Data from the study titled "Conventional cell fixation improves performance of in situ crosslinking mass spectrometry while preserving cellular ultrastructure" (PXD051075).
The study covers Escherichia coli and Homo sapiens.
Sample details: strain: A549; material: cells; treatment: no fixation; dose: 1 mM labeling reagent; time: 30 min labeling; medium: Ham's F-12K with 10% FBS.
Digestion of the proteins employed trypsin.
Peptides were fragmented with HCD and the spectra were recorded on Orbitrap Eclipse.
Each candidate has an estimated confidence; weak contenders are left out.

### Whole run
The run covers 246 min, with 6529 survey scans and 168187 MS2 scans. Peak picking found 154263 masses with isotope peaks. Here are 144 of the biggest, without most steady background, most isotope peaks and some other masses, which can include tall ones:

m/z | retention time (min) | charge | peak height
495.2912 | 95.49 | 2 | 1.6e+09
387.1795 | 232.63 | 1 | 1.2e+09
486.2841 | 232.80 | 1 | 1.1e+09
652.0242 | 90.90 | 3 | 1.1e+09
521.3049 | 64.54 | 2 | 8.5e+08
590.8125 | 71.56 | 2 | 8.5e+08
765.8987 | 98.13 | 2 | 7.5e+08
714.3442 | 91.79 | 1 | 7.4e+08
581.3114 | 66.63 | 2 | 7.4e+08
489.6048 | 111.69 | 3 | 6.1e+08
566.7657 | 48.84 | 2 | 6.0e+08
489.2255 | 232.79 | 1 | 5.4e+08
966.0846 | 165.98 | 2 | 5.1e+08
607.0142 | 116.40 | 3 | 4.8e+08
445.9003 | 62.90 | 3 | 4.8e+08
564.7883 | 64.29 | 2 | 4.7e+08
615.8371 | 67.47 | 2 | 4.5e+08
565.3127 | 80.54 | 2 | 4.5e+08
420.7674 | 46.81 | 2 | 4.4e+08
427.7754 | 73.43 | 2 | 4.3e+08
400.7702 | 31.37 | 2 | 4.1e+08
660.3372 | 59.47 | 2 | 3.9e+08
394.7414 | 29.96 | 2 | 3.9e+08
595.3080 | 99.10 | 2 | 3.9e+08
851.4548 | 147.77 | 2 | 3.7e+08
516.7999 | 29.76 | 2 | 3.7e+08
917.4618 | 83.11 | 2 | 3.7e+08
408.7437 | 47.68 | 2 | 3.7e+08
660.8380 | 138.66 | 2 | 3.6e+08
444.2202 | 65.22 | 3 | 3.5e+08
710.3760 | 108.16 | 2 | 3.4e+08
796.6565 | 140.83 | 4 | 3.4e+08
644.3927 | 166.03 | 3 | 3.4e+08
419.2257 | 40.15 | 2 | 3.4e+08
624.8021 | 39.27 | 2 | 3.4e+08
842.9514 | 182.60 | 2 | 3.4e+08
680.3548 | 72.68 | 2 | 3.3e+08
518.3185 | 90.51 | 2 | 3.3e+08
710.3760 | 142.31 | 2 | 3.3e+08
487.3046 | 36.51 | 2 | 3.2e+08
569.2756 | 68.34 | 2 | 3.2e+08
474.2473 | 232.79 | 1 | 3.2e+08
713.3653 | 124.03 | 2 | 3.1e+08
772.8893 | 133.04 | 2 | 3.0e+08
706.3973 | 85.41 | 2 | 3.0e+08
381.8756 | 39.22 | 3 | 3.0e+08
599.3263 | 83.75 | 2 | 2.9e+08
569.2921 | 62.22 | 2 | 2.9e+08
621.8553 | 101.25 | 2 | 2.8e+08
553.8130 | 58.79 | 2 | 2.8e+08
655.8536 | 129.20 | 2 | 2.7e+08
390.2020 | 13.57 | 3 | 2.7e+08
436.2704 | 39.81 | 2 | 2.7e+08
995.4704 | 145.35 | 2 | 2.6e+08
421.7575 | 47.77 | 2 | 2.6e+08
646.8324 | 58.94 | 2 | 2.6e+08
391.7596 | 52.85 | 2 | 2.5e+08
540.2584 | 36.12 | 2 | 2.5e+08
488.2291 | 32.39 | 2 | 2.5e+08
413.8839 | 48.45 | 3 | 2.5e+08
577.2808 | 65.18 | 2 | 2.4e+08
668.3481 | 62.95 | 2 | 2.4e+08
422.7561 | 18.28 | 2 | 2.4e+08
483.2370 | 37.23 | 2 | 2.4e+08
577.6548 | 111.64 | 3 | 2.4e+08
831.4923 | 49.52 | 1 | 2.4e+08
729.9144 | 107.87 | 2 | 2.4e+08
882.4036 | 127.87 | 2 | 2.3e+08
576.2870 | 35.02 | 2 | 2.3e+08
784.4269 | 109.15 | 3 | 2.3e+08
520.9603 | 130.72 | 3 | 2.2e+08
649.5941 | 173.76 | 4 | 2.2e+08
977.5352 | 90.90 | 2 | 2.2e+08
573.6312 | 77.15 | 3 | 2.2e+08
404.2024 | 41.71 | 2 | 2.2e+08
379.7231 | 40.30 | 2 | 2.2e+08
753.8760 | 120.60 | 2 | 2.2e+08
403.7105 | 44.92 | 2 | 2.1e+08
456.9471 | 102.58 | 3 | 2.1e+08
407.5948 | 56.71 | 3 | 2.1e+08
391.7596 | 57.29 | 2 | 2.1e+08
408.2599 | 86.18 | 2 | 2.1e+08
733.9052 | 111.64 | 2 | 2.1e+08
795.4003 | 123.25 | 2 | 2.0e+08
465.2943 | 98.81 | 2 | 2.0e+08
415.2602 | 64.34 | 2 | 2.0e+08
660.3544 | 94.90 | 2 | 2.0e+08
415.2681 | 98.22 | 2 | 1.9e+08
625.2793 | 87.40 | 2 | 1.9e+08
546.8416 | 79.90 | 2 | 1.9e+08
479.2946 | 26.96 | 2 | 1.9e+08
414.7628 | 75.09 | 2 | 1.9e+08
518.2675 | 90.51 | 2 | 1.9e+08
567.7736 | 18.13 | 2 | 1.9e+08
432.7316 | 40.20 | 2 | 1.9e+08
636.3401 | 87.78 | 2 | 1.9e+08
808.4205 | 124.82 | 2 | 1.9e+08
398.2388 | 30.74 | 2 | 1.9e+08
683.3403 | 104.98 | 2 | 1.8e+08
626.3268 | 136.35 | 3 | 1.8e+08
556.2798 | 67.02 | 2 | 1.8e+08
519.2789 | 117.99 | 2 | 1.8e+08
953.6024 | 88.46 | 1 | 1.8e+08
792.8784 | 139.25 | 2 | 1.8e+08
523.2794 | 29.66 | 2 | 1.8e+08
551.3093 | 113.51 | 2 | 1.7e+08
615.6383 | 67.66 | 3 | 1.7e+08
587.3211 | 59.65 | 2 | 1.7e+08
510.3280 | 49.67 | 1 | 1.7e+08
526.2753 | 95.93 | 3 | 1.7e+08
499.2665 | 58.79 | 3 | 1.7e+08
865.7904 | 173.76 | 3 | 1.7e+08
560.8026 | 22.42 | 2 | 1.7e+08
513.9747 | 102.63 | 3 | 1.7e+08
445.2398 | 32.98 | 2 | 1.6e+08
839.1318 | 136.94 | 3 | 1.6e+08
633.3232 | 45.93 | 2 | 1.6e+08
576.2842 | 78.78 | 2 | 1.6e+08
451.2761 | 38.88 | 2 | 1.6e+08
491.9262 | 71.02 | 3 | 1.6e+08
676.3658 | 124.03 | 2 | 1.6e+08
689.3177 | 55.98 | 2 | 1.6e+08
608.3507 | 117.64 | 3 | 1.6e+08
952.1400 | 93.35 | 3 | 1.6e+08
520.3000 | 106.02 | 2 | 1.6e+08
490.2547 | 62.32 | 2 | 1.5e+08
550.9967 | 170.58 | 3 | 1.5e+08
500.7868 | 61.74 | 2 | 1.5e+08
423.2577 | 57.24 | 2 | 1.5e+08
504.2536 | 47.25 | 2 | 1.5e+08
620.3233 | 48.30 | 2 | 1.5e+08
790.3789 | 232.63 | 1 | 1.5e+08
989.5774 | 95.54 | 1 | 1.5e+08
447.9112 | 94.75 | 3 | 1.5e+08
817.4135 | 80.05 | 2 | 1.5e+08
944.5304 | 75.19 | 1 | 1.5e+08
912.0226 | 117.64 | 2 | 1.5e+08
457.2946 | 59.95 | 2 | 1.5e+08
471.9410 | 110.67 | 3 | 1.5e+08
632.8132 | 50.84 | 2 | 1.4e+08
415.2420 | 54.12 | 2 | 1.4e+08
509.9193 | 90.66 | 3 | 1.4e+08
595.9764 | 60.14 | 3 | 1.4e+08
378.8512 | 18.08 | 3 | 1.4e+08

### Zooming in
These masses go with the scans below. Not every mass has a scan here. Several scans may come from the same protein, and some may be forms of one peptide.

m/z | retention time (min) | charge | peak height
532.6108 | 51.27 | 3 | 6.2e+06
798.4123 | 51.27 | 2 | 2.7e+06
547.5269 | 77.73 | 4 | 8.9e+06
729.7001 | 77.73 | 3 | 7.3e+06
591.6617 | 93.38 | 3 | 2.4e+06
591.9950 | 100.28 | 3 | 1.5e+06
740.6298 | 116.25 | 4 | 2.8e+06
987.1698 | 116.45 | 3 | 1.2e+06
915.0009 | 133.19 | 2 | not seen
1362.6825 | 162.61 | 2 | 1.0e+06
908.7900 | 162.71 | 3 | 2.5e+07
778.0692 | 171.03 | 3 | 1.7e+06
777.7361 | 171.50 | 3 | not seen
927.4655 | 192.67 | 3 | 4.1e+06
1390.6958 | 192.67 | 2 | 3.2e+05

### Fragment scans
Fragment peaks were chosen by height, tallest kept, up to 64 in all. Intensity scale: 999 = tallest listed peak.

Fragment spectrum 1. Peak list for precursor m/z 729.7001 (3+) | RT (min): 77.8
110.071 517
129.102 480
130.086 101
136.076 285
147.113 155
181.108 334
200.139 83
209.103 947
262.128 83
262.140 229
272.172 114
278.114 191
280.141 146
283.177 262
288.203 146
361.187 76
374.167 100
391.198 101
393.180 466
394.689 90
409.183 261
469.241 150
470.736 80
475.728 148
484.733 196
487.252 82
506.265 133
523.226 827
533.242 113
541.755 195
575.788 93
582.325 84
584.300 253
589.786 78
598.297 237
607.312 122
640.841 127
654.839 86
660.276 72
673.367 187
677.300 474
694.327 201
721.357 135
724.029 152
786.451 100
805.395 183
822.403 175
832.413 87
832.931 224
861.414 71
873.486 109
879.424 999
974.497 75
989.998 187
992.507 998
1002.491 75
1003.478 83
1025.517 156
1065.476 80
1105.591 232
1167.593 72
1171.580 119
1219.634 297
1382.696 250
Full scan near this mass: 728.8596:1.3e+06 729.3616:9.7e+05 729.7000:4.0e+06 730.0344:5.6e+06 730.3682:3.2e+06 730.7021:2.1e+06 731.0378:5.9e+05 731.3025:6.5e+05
Suggested sequence: HAAENPGKYNILGTNTIMDK
Confidence: very high
Other possibilities: none
Annotation:
110.071 517 imm. H
129.102 480 y(1)-H2O
130.086 101 y(1)-NH3
136.076 285 imm. Y
147.113 155 y(1)
181.108 334 a(2)
200.139 83 n/a
209.103 947 b(2)
262.128 83 b(3)-H2O
262.140 229 y(2)
272.172 114 n/a
278.114 191 int(YN)
280.141 146 b(3)
283.177 262 int(PGK)
288.203 146 n/a
361.187 76 n/a
374.167 100 int(GTNT)
391.198 101 int(YNI)
393.180 466 y(3)
394.689 90 b(8)-NH3++
409.183 261 b(4)
469.241 150 n/a
470.736 80 n/a
475.728 148 b(9)-H2O++
484.733 196 b(9)++
487.252 82 n/a
506.265 133 y(4)
523.226 827 b(5)
533.242 113 b(10)-NH3++
541.755 195 b(10)++
575.788 93 n/a
582.325 84 n/a
584.300 253 n/a
589.786 78 b(11)-NH3++
598.297 237 b(11)++
607.312 122 y(5)
640.841 127 n/a
654.839 86 b(12)++
660.276 72 b(7)-NH3
673.367 187 int(PGKYNI)
677.300 474 b(7)
694.327 201 n/a
721.357 135 y(6)
724.029 152 precursor-NH3+++
786.451 100 n/a
805.395 183 b(8)
822.403 175 y(7)
832.413 87 b(16)-H2O++
832.931 224 y(15)++
861.414 71 y(8)-H2O
873.486 109 n/a
879.424 999 y(8)
974.497 75 y(9)-H2O
989.998 187 y(18)++
992.507 998 y(9)
1002.491 75 n/a
1003.478 83 n/a
1025.517 156 y(19)++
1065.476 80 b(10)-NH3
1105.591 232 y(10)
1167.593 72 n/a
1171.580 119 n/a
1219.634 297 y(11)
1382.696 250 y(12)

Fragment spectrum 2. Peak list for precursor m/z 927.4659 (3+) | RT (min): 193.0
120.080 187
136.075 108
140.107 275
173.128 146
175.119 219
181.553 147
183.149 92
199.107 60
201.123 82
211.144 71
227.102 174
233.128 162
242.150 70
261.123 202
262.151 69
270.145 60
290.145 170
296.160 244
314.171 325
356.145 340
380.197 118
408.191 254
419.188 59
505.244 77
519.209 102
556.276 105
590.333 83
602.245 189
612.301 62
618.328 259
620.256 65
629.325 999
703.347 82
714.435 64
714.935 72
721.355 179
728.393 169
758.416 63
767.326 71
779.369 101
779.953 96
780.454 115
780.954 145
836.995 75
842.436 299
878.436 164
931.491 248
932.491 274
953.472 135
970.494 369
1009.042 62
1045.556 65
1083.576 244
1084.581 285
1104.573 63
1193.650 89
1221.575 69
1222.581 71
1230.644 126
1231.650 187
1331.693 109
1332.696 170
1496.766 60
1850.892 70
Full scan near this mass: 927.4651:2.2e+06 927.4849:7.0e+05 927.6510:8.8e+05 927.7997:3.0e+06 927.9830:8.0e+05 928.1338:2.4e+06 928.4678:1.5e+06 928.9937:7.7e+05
Suggested sequence: EK[+56.0262]PYFPIPEEYTFIQNVPLEDR
Confidence: high
Other possibilities: none
Annotation:
120.080 187 imm. F
136.075 108 imm. Y
140.107 275 n/a
173.128 146 n/a
175.119 219 y(1)
181.553 147 n/a
183.149 92 int(PI-CO)
199.107 60 int(PE-CO)
201.123 82 n/a
211.144 71 int(PI)
227.102 174 int(PE)
233.128 162 int(PY-CO)
242.150 70 int(IQ)
261.123 202 int(PY)
262.151 69 n/a
270.145 60 n/a
290.145 170 y(2)
296.160 244 b(2)-H2O
314.171 325 b(2)
356.145 340 int(PEE)
380.197 118 n/a
408.191 254 int(PYF)
419.188 59 y(3)
505.244 77 int(PYFP)
519.209 102 int(PEEY)
556.276 105 b(4)-H2O
590.333 83 n/a
602.245 189 n/a
612.301 62 y(5)-NH3
618.328 259 int(PYFPI)
620.256 65 int(PEEYT)
629.325 999 y(5)
703.347 82 b(5)-H2O
714.435 64 n/a
714.935 72 n/a
721.355 179 b(5)
728.393 169 y(6)
758.416 63 n/a
767.326 71 int(PEEYTF)
779.369 101 n/a
779.953 96 n/a
780.454 115 n/a
780.954 145 n/a
836.995 75 n/a
842.436 299 y(7)
878.436 164 n/a
931.491 248 b(7)
932.491 274 b(7) 13C
953.472 135 y(8)-NH3
970.494 369 y(8)
1009.042 62 n/a
1045.556 65 n/a
1083.576 244 y(9)
1084.581 285 y(9) 13C
1104.573 63 n/a
1193.650 89 n/a
1221.575 69 n/a
1222.581 71 n/a
1230.644 126 y(10)
1231.650 187 y(10) 13C
1331.693 109 y(11)
1332.696 170 y(11) 13C
1496.766 60 n/a
1850.892 70 n/a

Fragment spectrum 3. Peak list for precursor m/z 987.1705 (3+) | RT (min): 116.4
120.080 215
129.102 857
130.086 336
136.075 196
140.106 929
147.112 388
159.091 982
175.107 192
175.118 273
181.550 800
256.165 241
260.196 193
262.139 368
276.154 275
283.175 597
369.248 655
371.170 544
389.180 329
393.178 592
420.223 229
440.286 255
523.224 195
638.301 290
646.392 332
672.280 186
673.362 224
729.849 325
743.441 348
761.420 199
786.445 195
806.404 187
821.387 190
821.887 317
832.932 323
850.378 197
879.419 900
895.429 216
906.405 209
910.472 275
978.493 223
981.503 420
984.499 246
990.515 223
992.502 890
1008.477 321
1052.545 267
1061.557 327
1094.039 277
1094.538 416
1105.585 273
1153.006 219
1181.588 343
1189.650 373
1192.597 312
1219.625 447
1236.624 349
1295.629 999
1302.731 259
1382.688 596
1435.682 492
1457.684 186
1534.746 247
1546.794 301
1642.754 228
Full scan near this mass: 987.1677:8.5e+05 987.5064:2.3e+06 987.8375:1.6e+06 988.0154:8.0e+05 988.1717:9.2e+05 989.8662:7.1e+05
Compared with scan 1, this peptide measures about 772.41 Da heavier. Recurring here: that scan's y(2), y(3), y(8), y(9), y(10), y(11), y(12) and y(15)++. Shifted by that mass, divided by the ion's charge: scan 1's b(2) to 981.503 (b(8) here), b(3) to 1052.545 (b(9) here), b(4) to 1181.588 (b(10) here), b(5) to 1295.629 (b(11) here), b(11)++ to 984.499 (b(17)++ here).
Suggested sequence: TTWVTK[+56.0262]HAAENPGKYNILGTNTIMDK
Confidence: high
Other possibilities: none
Annotation:
120.080 215 n/a
129.102 857 y(1)-H2O
130.086 336 y(1)-NH3
136.075 196 imm. Y
140.106 929 n/a
147.112 388 y(1)
159.091 982 imm. W
175.107 192 a(2)
175.118 273 n/a
181.550 800 n/a
256.165 241 n/a
260.196 193 n/a
262.139 368 y(2)
276.154 275 n/a
283.175 597 int(PGK)
369.248 655 n/a
371.170 544 b(3)-H2O
389.180 329 b(3)
393.178 592 y(3)
420.223 229 n/a
440.286 255 n/a
523.224 195 n/a
638.301 290 n/a
646.392 332 n/a
672.280 186 n/a
673.362 224 int(PGKYNI)
729.849 325 n/a
743.441 348 n/a
761.420 199 n/a
786.445 195 n/a
806.404 187 n/a
821.387 190 n/a
821.887 317 n/a
832.932 323 y(15)++
850.378 197 n/a
879.419 900 y(8)
895.429 216 n/a
906.405 209 n/a
910.472 275 b(7)
978.493 223 n/a
981.503 420 b(8)
984.499 246 b(17)++
990.515 223 n/a
992.502 890 y(9)
1008.477 321 n/a
1052.545 267 b(9)
1061.557 327 n/a
1094.039 277 y(20)++
1094.538 416 y(20)++ 13C
1105.585 273 y(10)
1153.006 219 n/a
1181.588 343 b(10)
1189.650 373 n/a
1192.597 312 n/a
1219.625 447 y(11)
1236.624 349 y(22)++
1295.629 999 b(11)
1302.731 259 n/a
1382.688 596 y(12)
1435.682 492 n/a
1457.684 186 n/a
1534.746 247 n/a
1546.794 301 n/a
1642.754 228 n/a

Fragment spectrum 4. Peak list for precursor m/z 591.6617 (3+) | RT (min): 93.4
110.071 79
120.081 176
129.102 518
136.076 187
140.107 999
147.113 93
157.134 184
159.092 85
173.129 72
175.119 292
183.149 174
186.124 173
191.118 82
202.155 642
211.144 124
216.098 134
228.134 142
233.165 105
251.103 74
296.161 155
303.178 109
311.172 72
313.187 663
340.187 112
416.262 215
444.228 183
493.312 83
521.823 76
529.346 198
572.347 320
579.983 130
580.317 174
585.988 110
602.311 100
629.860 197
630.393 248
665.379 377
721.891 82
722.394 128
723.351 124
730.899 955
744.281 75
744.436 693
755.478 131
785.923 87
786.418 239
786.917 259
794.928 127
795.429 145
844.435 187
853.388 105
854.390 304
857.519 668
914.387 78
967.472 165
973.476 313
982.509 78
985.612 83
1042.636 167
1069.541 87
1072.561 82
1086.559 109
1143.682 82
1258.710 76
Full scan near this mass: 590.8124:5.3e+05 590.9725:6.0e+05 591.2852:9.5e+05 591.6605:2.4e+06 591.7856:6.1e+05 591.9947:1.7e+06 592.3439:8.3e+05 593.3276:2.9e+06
Suggested sequence: K[+56.0262]QMADTGKLNTLLQR
Confidence: high
Other possibilities: none
Annotation:
110.071 79 n/a
120.081 176 n/a
129.102 518 n/a
136.076 187 n/a
140.107 999 n/a
147.113 93 n/a
157.134 184 a(1)
159.092 85 n/a
173.129 72 n/a
175.119 292 y(1)
183.149 174 n/a
186.124 173 int(GK)
191.118 82 n/a
202.155 642 n/a
211.144 124 n/a
216.098 134 int(NT)
228.134 142 int(LN)
233.165 105 n/a
251.103 74 n/a
296.161 155 b(2)-NH3
303.178 109 y(2)
311.172 72 n/a
313.187 663 b(2)
340.187 112 n/a
416.262 215 y(3)
444.228 183 b(3)
493.312 83 y(8)++
521.823 76 y(9)++
529.346 198 y(4)
572.347 320 y(10)++
579.983 130 n/a
580.317 174 n/a
585.988 110 precursor-NH3+++
602.311 100 n/a
629.860 197 y(11)++
630.393 248 y(5)
665.379 377 y(12)++
721.891 82 y(13)-H2O++
722.394 128 y(13)-H2O++ 13C
723.351 124 n/a
730.899 955 y(13)++
744.281 75 n/a
744.436 693 y(6)
755.478 131 n/a
785.923 87 y(14)-H2O++
786.418 239 y(14)-NH3++
786.917 259 y(14)-NH3++ 13C
794.928 127 y(14)++
795.429 145 y(14)++ 13C
844.435 187 n/a
853.388 105 n/a
854.390 304 n/a
857.519 668 y(7)
914.387 78 n/a
967.472 165 n/a
973.476 313 n/a
982.509 78 n/a
985.612 83 y(8)
1042.636 167 y(9)
1069.541 87 n/a
1072.561 82 n/a
1086.559 109 n/a
1143.682 82 y(10)
1258.710 76 y(11)

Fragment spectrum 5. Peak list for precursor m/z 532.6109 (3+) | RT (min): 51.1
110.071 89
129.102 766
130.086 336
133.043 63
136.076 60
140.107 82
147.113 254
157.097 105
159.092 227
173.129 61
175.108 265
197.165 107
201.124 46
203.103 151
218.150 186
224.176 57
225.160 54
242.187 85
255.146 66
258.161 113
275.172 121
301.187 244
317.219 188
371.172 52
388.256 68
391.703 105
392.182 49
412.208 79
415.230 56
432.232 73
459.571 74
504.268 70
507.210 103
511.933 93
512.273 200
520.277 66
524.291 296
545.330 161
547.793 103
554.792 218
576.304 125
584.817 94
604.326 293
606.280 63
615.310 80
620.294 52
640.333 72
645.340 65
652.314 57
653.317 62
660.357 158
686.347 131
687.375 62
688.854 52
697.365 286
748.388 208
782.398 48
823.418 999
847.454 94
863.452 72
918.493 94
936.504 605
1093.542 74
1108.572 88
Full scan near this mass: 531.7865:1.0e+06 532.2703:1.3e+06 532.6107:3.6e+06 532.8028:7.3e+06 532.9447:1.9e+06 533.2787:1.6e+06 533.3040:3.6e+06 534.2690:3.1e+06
Compared with scan 3, this peptide measures about 1363.68 Da lighter. Shared peaks include scan 3's y(1). Moved by the same mass, divided by the ion's charge: that scan's y(20)++ to 412.208 (y(8)++ here), y(22)++ to 554.792 (y(10)++ here).
Suggested sequence: TTWVTK[+56.0262]HAAENPGK
Confidence: high
Other possibilities: none
Annotation:
110.071 89 imm. H
129.102 766 y(1)-H2O
130.086 336 y(1)-NH3
133.043 63 n/a
136.076 60 n/a
140.107 82 n/a
147.113 254 y(1)
157.097 105 n/a
159.092 227 imm. W
173.129 61 int(VT-CO)
175.108 265 a(2)
197.165 107 n/a
201.124 46 int(VT)
203.103 151 b(2)
218.150 186 n/a
224.176 57 n/a
225.160 54 n/a
242.187 85 n/a
255.146 66 n/a
258.161 113 n/a
275.172 121 n/a
301.187 244 y(3)
317.219 188 n/a
371.172 52 b(3)-H2O
388.256 68 n/a
391.703 105 n/a
392.182 49 n/a
412.208 79 y(8)++
415.230 56 y(4)
432.232 73 n/a
459.571 74 n/a
504.268 70 y(9)++
507.210 103 n/a
511.933 93 n/a
512.273 200 n/a
520.277 66 n/a
524.291 296 n/a
545.330 161 n/a
547.793 103 n/a
554.792 218 y(10)++
576.304 125 n/a
584.817 94 n/a
604.326 293 y(11)++
606.280 63 n/a
615.310 80 y(6)
620.294 52 n/a
640.333 72 n/a
645.340 65 n/a
652.314 57 n/a
653.317 62 n/a
660.357 158 n/a
686.347 131 y(7)
687.375 62 n/a
688.854 52 y(12)-NH3++
697.365 286 y(12)++
748.388 208 n/a
782.398 48 n/a
823.418 999 n/a
847.454 94 n/a
863.452 72 n/a
918.493 94 n/a
936.504 605 n/a
1093.542 74 n/a
1108.572 88 y(10)

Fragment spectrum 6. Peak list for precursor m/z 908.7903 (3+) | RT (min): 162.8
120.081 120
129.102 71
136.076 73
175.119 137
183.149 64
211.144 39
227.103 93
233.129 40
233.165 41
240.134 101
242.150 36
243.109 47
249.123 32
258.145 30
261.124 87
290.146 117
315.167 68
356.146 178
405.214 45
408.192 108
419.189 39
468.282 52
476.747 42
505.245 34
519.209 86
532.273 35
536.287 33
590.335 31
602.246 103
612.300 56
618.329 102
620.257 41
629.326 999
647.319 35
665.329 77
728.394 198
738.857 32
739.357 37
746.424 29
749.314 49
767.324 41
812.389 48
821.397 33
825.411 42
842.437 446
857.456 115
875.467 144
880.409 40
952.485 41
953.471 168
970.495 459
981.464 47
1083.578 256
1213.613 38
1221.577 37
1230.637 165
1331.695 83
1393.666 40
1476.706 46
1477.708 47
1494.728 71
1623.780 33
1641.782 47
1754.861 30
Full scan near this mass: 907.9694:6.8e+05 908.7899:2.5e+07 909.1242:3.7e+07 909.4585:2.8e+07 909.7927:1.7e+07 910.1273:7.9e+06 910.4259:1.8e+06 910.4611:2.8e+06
Compared with scan 2, this peptide measures about 56.03 Da lighter. Shared peaks include that scan's y(3), y(5), y(6), y(7), y(8), y(9), y(10) and y(11). Moved by the same mass: scan 2's b(2) to 258.145, b(5) to 665.329, b(7) to 875.467.
Suggested sequence: EKPYFPIPEEYTFIQNVPLEDR
Confidence: very high
Other possibilities: none
Annotation:
120.081 120 imm. F
129.102 71 n/a
136.076 73 imm. Y
175.119 137 y(1)
183.149 64 int(PI-CO)
211.144 39 int(PI)
227.103 93 int(PE)
233.129 40 int(PY-CO)
233.165 41 n/a
240.134 101 b(2)-H2O
242.150 36 int(IQ)
243.109 47 int(QN)
249.123 32 int(TF)
258.145 30 b(2)
261.124 87 int(PY)
290.146 117 y(2)
315.167 68 y(5)++
356.146 178 int(PEE)
405.214 45 n/a
408.192 108 int(PYF)
419.189 39 y(3)
468.282 52 n/a
476.747 42 y(8)-H2O++
505.245 34 int(PYFP)
519.209 86 int(PEEY)
532.273 35 y(4)
536.287 33 int(KPYF)
590.335 31 n/a
602.246 103 n/a
612.300 56 y(5)-NH3
618.329 102 int(PYFPI)
620.257 41 int(PEEYT)
629.326 999 y(5)
647.319 35 b(5)-H2O
665.329 77 b(5)
728.394 198 y(6)
738.857 32 b(12)-H2O++
739.357 37 b(12)-H2O++ 13C
746.424 29 n/a
749.314 49 n/a
767.324 41 int(PEEYTF)
812.389 48 n/a
821.397 33 b(13)++
825.411 42 y(7)-NH3
842.437 446 y(7)
857.456 115 b(7)-H2O
875.467 144 b(7)
880.409 40 n/a
952.485 41 y(8)-H2O
953.471 168 y(8)-NH3
970.495 459 y(8)
981.464 47 n/a
1083.578 256 y(9)
1213.613 38 y(10)-NH3
1221.577 37 n/a
1230.637 165 y(10)
1331.695 83 y(11)
1393.666 40 b(11)
1476.706 46 b(12)-H2O
1477.708 47 b(12)-H2O 13C
1494.728 71 b(12)
1623.780 33 n/a
1641.782 47 b(13)
1754.861 30 b(14)

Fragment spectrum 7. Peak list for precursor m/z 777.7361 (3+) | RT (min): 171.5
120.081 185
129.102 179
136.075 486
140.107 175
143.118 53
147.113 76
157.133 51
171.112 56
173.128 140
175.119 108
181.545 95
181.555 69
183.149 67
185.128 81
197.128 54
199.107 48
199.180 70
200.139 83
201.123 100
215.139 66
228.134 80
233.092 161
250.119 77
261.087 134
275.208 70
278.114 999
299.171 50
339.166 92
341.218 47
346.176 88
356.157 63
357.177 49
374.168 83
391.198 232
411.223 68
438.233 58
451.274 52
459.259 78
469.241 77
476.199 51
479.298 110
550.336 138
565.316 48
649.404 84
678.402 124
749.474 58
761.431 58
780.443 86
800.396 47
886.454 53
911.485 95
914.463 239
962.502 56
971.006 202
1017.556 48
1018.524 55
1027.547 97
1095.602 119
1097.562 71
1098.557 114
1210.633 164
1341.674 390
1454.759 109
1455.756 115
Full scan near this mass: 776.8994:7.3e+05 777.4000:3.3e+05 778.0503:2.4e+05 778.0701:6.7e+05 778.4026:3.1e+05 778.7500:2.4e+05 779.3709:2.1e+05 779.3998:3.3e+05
Suggested sequence: YNILGTNTIMDK[+56.0262]MMVAGFKK
Confidence: high
Other possibilities: none
Annotation:
120.081 185 imm. F
129.102 179 y(1)-H2O
136.075 486 imm. Y
140.107 175 n/a
143.118 53 int(LG-CO)
147.113 76 y(1)
157.133 51 n/a
171.112 56 int(LG)
173.128 140 n/a
175.119 108 n/a
181.545 95 n/a
181.555 69 n/a
183.149 67 n/a
185.128 81 n/a
197.128 54 int(TI-H2O)
199.107 48 n/a
199.180 70 n/a
200.139 83 int(NI-CO)
201.123 100 n/a
215.139 66 int(TI)
228.134 80 int(NI)
233.092 161 n/a
250.119 77 a(2)
261.087 134 b(2)-NH3
275.208 70 y(2)
278.114 999 b(2)
299.171 50 n/a
339.166 92 n/a
341.218 47 int(NIL)
346.176 88 n/a
356.157 63 n/a
357.177 49 n/a
374.168 83 b(3)-NH3
391.198 232 b(3)
411.223 68 n/a
438.233 58 n/a
451.274 52 n/a
459.259 78 n/a
469.241 77 n/a
476.199 51 n/a
479.298 110 y(4)
550.336 138 y(5)
565.316 48 n/a
649.404 84 y(6)
678.402 124 n/a
749.474 58 n/a
761.431 58 n/a
780.443 86 y(7)
800.396 47 n/a
886.454 53 n/a
911.485 95 y(8)
914.463 239 y(16)++
962.502 56 n/a
971.006 202 y(17)++
1017.556 48 n/a
1018.524 55 n/a
1027.547 97 y(18)++
1095.602 119 y(9)
1097.562 71 n/a
1098.557 114 n/a
1210.633 164 y(10)
1341.674 390 y(11)
1454.759 109 y(12)
1455.756 115 y(12) 13C

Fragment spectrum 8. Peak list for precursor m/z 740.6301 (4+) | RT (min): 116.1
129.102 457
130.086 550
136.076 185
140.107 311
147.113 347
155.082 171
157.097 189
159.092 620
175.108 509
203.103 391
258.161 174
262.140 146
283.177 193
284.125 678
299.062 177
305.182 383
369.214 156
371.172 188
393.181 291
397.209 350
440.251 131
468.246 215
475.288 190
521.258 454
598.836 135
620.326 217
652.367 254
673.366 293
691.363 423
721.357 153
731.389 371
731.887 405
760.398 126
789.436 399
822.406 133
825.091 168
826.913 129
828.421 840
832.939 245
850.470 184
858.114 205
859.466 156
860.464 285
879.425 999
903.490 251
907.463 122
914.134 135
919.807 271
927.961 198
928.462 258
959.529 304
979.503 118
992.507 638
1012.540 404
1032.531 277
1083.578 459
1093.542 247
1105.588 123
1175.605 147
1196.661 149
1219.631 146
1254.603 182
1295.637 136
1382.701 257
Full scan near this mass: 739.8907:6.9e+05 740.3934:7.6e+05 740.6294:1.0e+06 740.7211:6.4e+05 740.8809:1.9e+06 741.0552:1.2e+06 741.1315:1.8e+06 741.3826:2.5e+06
Suggested sequence: TTWVTK[+56.0262]HAAENPGKYNILGTNTIMDK
Confidence: very low
Other possibilities: none
Annotation:
129.102 457 y(1)-H2O
130.086 550 y(1)-NH3
136.076 185 imm. Y
140.107 311 n/a
147.113 347 y(1)
155.082 171 n/a
157.097 189 n/a
159.092 620 imm. W
175.108 509 a(2)
203.103 391 b(2)
258.161 174 n/a
262.140 146 y(2)
283.177 193 int(PGK)
284.125 678 n/a
299.062 177 n/a
305.182 383 n/a
369.214 156 n/a
371.172 188 b(3)-H2O
393.181 291 y(3)
397.209 350 n/a
440.251 131 n/a
468.246 215 n/a
475.288 190 n/a
521.258 454 n/a
598.836 135 n/a
620.326 217 n/a
652.367 254 n/a
673.366 293 int(PGKYNI)
691.363 423 n/a
721.357 153 y(6)
731.389 371 n/a
731.887 405 n/a
760.398 126 n/a
789.436 399 n/a
822.406 133 y(7)
825.091 168 n/a
826.913 129 n/a
828.421 840 n/a
832.939 245 y(15)++
850.470 184 n/a
858.114 205 n/a
859.466 156 n/a
860.464 285 n/a
879.425 999 y(8)
903.490 251 n/a
907.463 122 n/a
914.134 135 n/a
919.807 271 y(24)+++
927.961 198 b(16)++
928.462 258 b(16)++ 13C
959.529 304 n/a
979.503 118 n/a
992.507 638 y(9)
1012.540 404 n/a
1032.531 277 b(18)-NH3++
1083.578 459 n/a
1093.542 247 n/a
1105.588 123 y(10)
1175.605 147 n/a
1196.661 149 n/a
1219.631 146 y(11)
1254.603 182 n/a
1295.637 136 b(11)
1382.701 257 y(12)

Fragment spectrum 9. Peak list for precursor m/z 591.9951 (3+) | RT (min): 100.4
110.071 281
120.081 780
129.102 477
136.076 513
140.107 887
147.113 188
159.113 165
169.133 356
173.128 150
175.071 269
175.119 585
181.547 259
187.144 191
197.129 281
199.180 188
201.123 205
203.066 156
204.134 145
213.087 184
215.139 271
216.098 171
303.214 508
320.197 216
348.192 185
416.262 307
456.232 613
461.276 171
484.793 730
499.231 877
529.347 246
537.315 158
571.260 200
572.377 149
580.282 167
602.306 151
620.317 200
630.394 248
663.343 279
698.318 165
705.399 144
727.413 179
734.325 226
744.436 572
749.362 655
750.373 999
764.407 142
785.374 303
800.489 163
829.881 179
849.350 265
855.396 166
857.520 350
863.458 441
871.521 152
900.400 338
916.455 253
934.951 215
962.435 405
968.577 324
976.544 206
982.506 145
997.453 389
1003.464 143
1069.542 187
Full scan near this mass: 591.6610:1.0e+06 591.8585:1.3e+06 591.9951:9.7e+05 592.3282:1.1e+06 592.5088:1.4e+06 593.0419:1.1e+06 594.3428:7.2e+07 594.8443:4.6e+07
Suggested sequence: KQMADTGK[+56.0262]LNTLLQR at M+1
Confidence: low
Other possibilities: none
Annotation:
110.071 281 n/a
120.081 780 b(2)-H2O++
129.102 477 n/a
136.076 513 n/a
140.107 887 n/a
147.113 188 n/a
159.113 165 n/a
169.133 356 n/a
173.128 150 n/a
175.071 269 n/a
175.119 585 y(1)
181.547 259 n/a
187.144 191 n/a
197.129 281 n/a
199.180 188 n/a
201.123 205 n/a
203.066 156 n/a
204.134 145 n/a
213.087 184 n/a
215.139 271 n/a
216.098 171 n/a
303.214 508 n/a
320.197 216 n/a
348.192 185 n/a
416.262 307 y(3)
456.232 613 n/a
461.276 171 n/a
484.793 730 n/a
499.231 877 n/a
529.347 246 y(4)
537.315 158 n/a
571.260 200 n/a
572.377 149 n/a
580.282 167 n/a
602.306 151 n/a
620.317 200 n/a
630.394 248 y(5)
663.343 279 n/a
698.318 165 n/a
705.399 144 n/a
727.413 179 y(6)-NH3
734.325 226 n/a
744.436 572 y(6)
749.362 655 n/a
750.373 999 n/a
764.407 142 n/a
785.374 303 n/a
800.489 163 n/a
829.881 179 n/a
849.350 265 n/a
855.396 166 n/a
857.520 350 y(7)
863.458 441 n/a
871.521 152 n/a
900.400 338 n/a
916.455 253 b(8)
934.951 215 n/a
962.435 405 n/a
968.577 324 n/a
976.544 206 n/a
982.506 145 n/a
997.453 389 n/a
1003.464 143 n/a
1069.542 187 n/a

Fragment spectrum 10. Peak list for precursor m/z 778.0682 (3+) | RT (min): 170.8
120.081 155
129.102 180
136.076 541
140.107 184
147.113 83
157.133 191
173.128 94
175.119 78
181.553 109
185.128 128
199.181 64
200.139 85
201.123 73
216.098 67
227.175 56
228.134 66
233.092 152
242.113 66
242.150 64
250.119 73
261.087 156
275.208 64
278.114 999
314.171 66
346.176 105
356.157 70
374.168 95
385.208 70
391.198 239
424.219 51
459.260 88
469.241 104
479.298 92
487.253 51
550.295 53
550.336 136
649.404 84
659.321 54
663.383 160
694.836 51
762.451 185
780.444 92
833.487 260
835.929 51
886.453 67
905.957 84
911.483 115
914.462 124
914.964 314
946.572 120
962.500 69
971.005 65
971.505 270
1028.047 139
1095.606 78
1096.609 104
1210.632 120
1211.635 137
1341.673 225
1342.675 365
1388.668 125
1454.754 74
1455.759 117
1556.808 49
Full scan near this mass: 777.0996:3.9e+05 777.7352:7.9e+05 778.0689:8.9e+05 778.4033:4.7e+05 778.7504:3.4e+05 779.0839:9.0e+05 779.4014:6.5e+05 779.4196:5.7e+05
Against scan 7, this peptide measures about 1.00 Da heavier. Shared peaks include that scan's b(3), y(1), y(2), y(4), y(5), y(6), y(7) and y(8). Moved by the same mass, divided by the ion's charge: that scan's y(9) to 1096.609, y(10) to 1211.635, y(11) to 1342.675, y(12) to 1455.759, y(16)++ to 914.964.
Suggested sequence: YNILGTNTIMDK[+57.0215]MMVAGFKK
Confidence: high
Other possibilities: none
Annotation:
120.081 155 imm. F
129.102 180 y(1)-H2O
136.076 541 imm. Y
140.107 184 n/a
147.113 83 y(1)
157.133 191 n/a
173.128 94 n/a
175.119 78 n/a
181.553 109 n/a
185.128 128 n/a
199.181 64 int(IL-CO)
200.139 85 int(NI-CO)
201.123 73 n/a
216.098 67 int(TN)
227.175 56 int(IL)
228.134 66 int(NI)
233.092 152 n/a
242.113 66 n/a
242.150 64 n/a
250.119 73 a(2)
261.087 156 b(2)-NH3
275.208 64 y(2)
278.114 999 b(2)
314.171 66 n/a
346.176 105 n/a
356.157 70 n/a
374.168 95 b(3)-NH3
385.208 70 n/a
391.198 239 b(3)
424.219 51 n/a
459.260 88 n/a
469.241 104 n/a
479.298 92 y(4)
487.253 51 b(4)-NH3
550.295 53 n/a
550.336 136 y(5)
649.404 84 y(6)
659.321 54 n/a
663.383 160 n/a
694.836 51 n/a
762.451 185 n/a
780.444 92 y(7)
833.487 260 n/a
835.929 51 y(14)++
886.453 67 y(15)++
905.957 84 y(16)-H2O++
911.483 115 y(8)
914.462 124 n/a
914.964 314 y(16)++
946.572 120 n/a
962.500 69 y(17)-H2O++
971.005 65 n/a
971.505 270 y(17)++
1028.047 139 y(18)++
1095.606 78 n/a
1096.609 104 y(9)
1210.632 120 n/a
1211.635 137 y(10)
1341.673 225 n/a
1342.675 365 y(11)
1388.668 125 n/a
1454.754 74 n/a
1455.759 117 y(12)
1556.808 49 y(13)

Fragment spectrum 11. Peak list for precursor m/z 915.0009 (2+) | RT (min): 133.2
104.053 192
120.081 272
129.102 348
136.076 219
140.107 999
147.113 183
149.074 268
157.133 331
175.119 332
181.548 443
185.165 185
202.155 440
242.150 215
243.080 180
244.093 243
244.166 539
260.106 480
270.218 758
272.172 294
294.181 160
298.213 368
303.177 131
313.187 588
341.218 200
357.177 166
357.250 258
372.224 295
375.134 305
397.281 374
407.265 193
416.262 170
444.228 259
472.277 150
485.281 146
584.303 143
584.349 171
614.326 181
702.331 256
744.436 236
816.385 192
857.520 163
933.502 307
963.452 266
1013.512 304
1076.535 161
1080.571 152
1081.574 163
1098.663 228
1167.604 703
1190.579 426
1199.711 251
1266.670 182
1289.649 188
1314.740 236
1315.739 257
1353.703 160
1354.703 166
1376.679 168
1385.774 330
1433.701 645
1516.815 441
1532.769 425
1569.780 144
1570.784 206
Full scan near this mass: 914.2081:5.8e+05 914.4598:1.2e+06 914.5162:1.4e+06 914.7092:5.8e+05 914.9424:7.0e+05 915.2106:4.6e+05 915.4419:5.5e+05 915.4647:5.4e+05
Compared with scan 4, this peptide measures about 56.02 Da heavier. Recurring here: that scan's b(2), b(3), y(1), y(2), y(3), y(6) and y(7). Shifted by that mass: that scan's y(9) to 1098.663, y(10) to 1199.711, y(11) to 1314.740.
Suggested sequence: K[+56.0262]QMADTGK[+56.0262]LNTLLQR
Confidence: high
Other possibilities: none
Annotation:
104.053 192 imm. M
120.081 272 n/a
129.102 348 n/a
136.076 219 n/a
140.107 999 n/a
147.113 183 n/a
149.074 268 n/a
157.133 331 a(1)
175.119 332 y(1)
181.548 443 n/a
185.165 185 n/a
202.155 440 n/a
242.150 215 n/a
243.080 180 n/a
244.093 243 n/a
244.166 539 n/a
260.106 480 n/a
270.218 758 n/a
272.172 294 n/a
294.181 160 n/a
298.213 368 n/a
303.177 131 y(2)
313.187 588 b(2)
341.218 200 n/a
357.177 166 n/a
357.250 258 n/a
372.224 295 n/a
375.134 305 n/a
397.281 374 n/a
407.265 193 n/a
416.262 170 y(3)
444.228 259 b(3)
472.277 150 n/a
485.281 146 n/a
584.303 143 n/a
584.349 171 n/a
614.326 181 n/a
702.331 256 n/a
744.436 236 y(6)
816.385 192 n/a
857.520 163 y(7)
933.502 307 n/a
963.452 266 n/a
1013.512 304 n/a
1076.535 161 n/a
1080.571 152 n/a
1081.574 163 n/a
1098.663 228 y(9)
1167.604 703 n/a
1190.579 426 n/a
1199.711 251 y(10)
1266.670 182 n/a
1289.649 188 n/a
1314.740 236 y(11)
1315.739 257 y(11) 13C
1353.703 160 n/a
1354.703 166 n/a
1376.679 168 n/a
1385.774 330 y(12)
1433.701 645 n/a
1516.815 441 y(13)
1532.769 425 n/a
1569.780 144 n/a
1570.784 206 n/a

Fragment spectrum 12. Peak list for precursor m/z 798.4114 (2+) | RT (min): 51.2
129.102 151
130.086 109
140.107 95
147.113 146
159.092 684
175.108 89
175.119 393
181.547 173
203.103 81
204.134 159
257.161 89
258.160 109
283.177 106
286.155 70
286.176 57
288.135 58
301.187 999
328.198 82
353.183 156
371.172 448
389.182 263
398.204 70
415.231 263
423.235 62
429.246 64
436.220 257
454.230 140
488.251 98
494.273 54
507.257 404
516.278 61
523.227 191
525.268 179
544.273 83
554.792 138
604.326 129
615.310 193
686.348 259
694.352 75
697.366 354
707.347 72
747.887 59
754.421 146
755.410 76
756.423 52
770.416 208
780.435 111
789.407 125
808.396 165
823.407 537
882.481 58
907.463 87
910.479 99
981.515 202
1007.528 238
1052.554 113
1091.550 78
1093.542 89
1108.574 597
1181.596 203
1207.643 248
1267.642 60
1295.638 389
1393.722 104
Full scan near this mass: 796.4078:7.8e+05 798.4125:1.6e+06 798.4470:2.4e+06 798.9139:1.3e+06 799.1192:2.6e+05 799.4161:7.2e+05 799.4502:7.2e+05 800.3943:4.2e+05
Same neutral mass as scan 5, in a different charge state and at about the same time. Recurring here: scan 5's y(3), y(4), y(6), y(7), y(10), y(10)++, y(11)++ and y(12)++.
Suggested sequence: TTWVTK[+56.0262]HAAENPGK
Confidence: high
Other possibilities: none
Annotation:
129.102 151 y(1)-H2O
130.086 109 y(1)-NH3
140.107 95 n/a
147.113 146 y(1)
159.092 684 imm. W
175.108 89 a(2)
175.119 393 n/a
181.547 173 n/a
203.103 81 b(2)
204.134 159 y(2)
257.161 89 n/a
258.160 109 int(WV-CO)
283.177 106 y(3)-H2O
286.155 70 int(WV)
286.176 57 int(TK[+56.0262])
288.135 58 int(TW)
301.187 999 y(3)
328.198 82 n/a
353.183 156 n/a
371.172 448 b(3)-H2O
389.182 263 b(3)
398.204 70 y(4)-NH3
415.231 263 y(4)
423.235 62 int(TK[+56.0262]H)
429.246 64 n/a
436.220 257 n/a
454.230 140 n/a
488.251 98 b(4)
494.273 54 int(TK[+56.0262]HA)
507.257 404 n/a
516.278 61 n/a
523.227 191 n/a
525.268 179 n/a
544.273 83 y(5)
554.792 138 y(10)++
604.326 129 y(11)++
615.310 193 y(6)
686.348 259 y(7)
694.352 75 n/a
697.366 354 y(12)++
707.347 72 n/a
747.887 59 y(13)++
754.421 146 n/a
755.410 76 b(6)-H2O
756.423 52 n/a
770.416 208 n/a
780.435 111 n/a
789.407 125 precursor-H2O++
808.396 165 n/a
823.407 537 y(8)
882.481 58 a(7)
907.463 87 n/a
910.479 99 b(7)
981.515 202 b(8)
1007.528 238 y(9)
1052.554 113 b(9)
1091.550 78 y(10)-NH3
1093.542 89 n/a
1108.574 597 y(10)
1181.596 203 b(10)
1207.643 248 y(11)
1267.642 60 a(11)
1295.638 389 b(11)
1393.722 104 y(12)

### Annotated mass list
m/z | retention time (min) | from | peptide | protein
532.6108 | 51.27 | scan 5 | TTWVTK[+56.0262]HAAENPGK | HNRNPU
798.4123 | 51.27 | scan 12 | TTWVTK[+56.0262]HAAENPGK | HNRNPU
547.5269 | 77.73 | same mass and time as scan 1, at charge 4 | HAAENPGKYNILGTNTIMDK | HNRNPU
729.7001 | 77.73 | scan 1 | HAAENPGKYNILGTNTIMDK | HNRNPU
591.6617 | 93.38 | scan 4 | K[+56.0262]QMADTGKLNTLLQR | HNRNPU
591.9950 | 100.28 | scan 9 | KQMADTGK[+56.0262]LNTLLQR at M+1 (only a guess) | HNRNPU, if the peptide is right
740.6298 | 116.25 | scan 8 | TTWVTK[+56.0262]HAAENPGKYNILGTNTIMDK (only a guess) | HNRNPU, if the peptide is right
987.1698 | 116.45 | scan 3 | TTWVTK[+56.0262]HAAENPGKYNILGTNTIMDK | HNRNPU
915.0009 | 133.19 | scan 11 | K[+56.0262]QMADTGK[+56.0262]LNTLLQR | HNRNPU
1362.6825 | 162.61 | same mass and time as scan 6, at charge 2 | EKPYFPIPEEYTFIQNVPLEDR | HNRNPU
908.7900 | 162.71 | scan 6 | EKPYFPIPEEYTFIQNVPLEDR | HNRNPU
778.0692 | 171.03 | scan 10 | YNILGTNTIMDK[+57.0215]MMVAGFKK | HNRNPU
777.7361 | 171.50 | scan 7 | YNILGTNTIMDK[+56.0262]MMVAGFKK | HNRNPU
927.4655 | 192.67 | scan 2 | EK[+56.0262]PYFPIPEEYTFIQNVPLEDR | HNRNPU
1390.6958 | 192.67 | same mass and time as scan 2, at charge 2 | EK[+56.0262]PYFPIPEEYTFIQNVPLEDR | HNRNPU

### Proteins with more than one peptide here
- Scans 1, 2, 3, 4, 5, 6, 7, 10, 11 and 12: 6 peptides of Heterogeneous nuclear ribonucleoprotein U (HNRNPU, Q00839). These scans cover residues 463-484 and 511-558 of its 825 residues. Scans 8 and 9 may belong here too.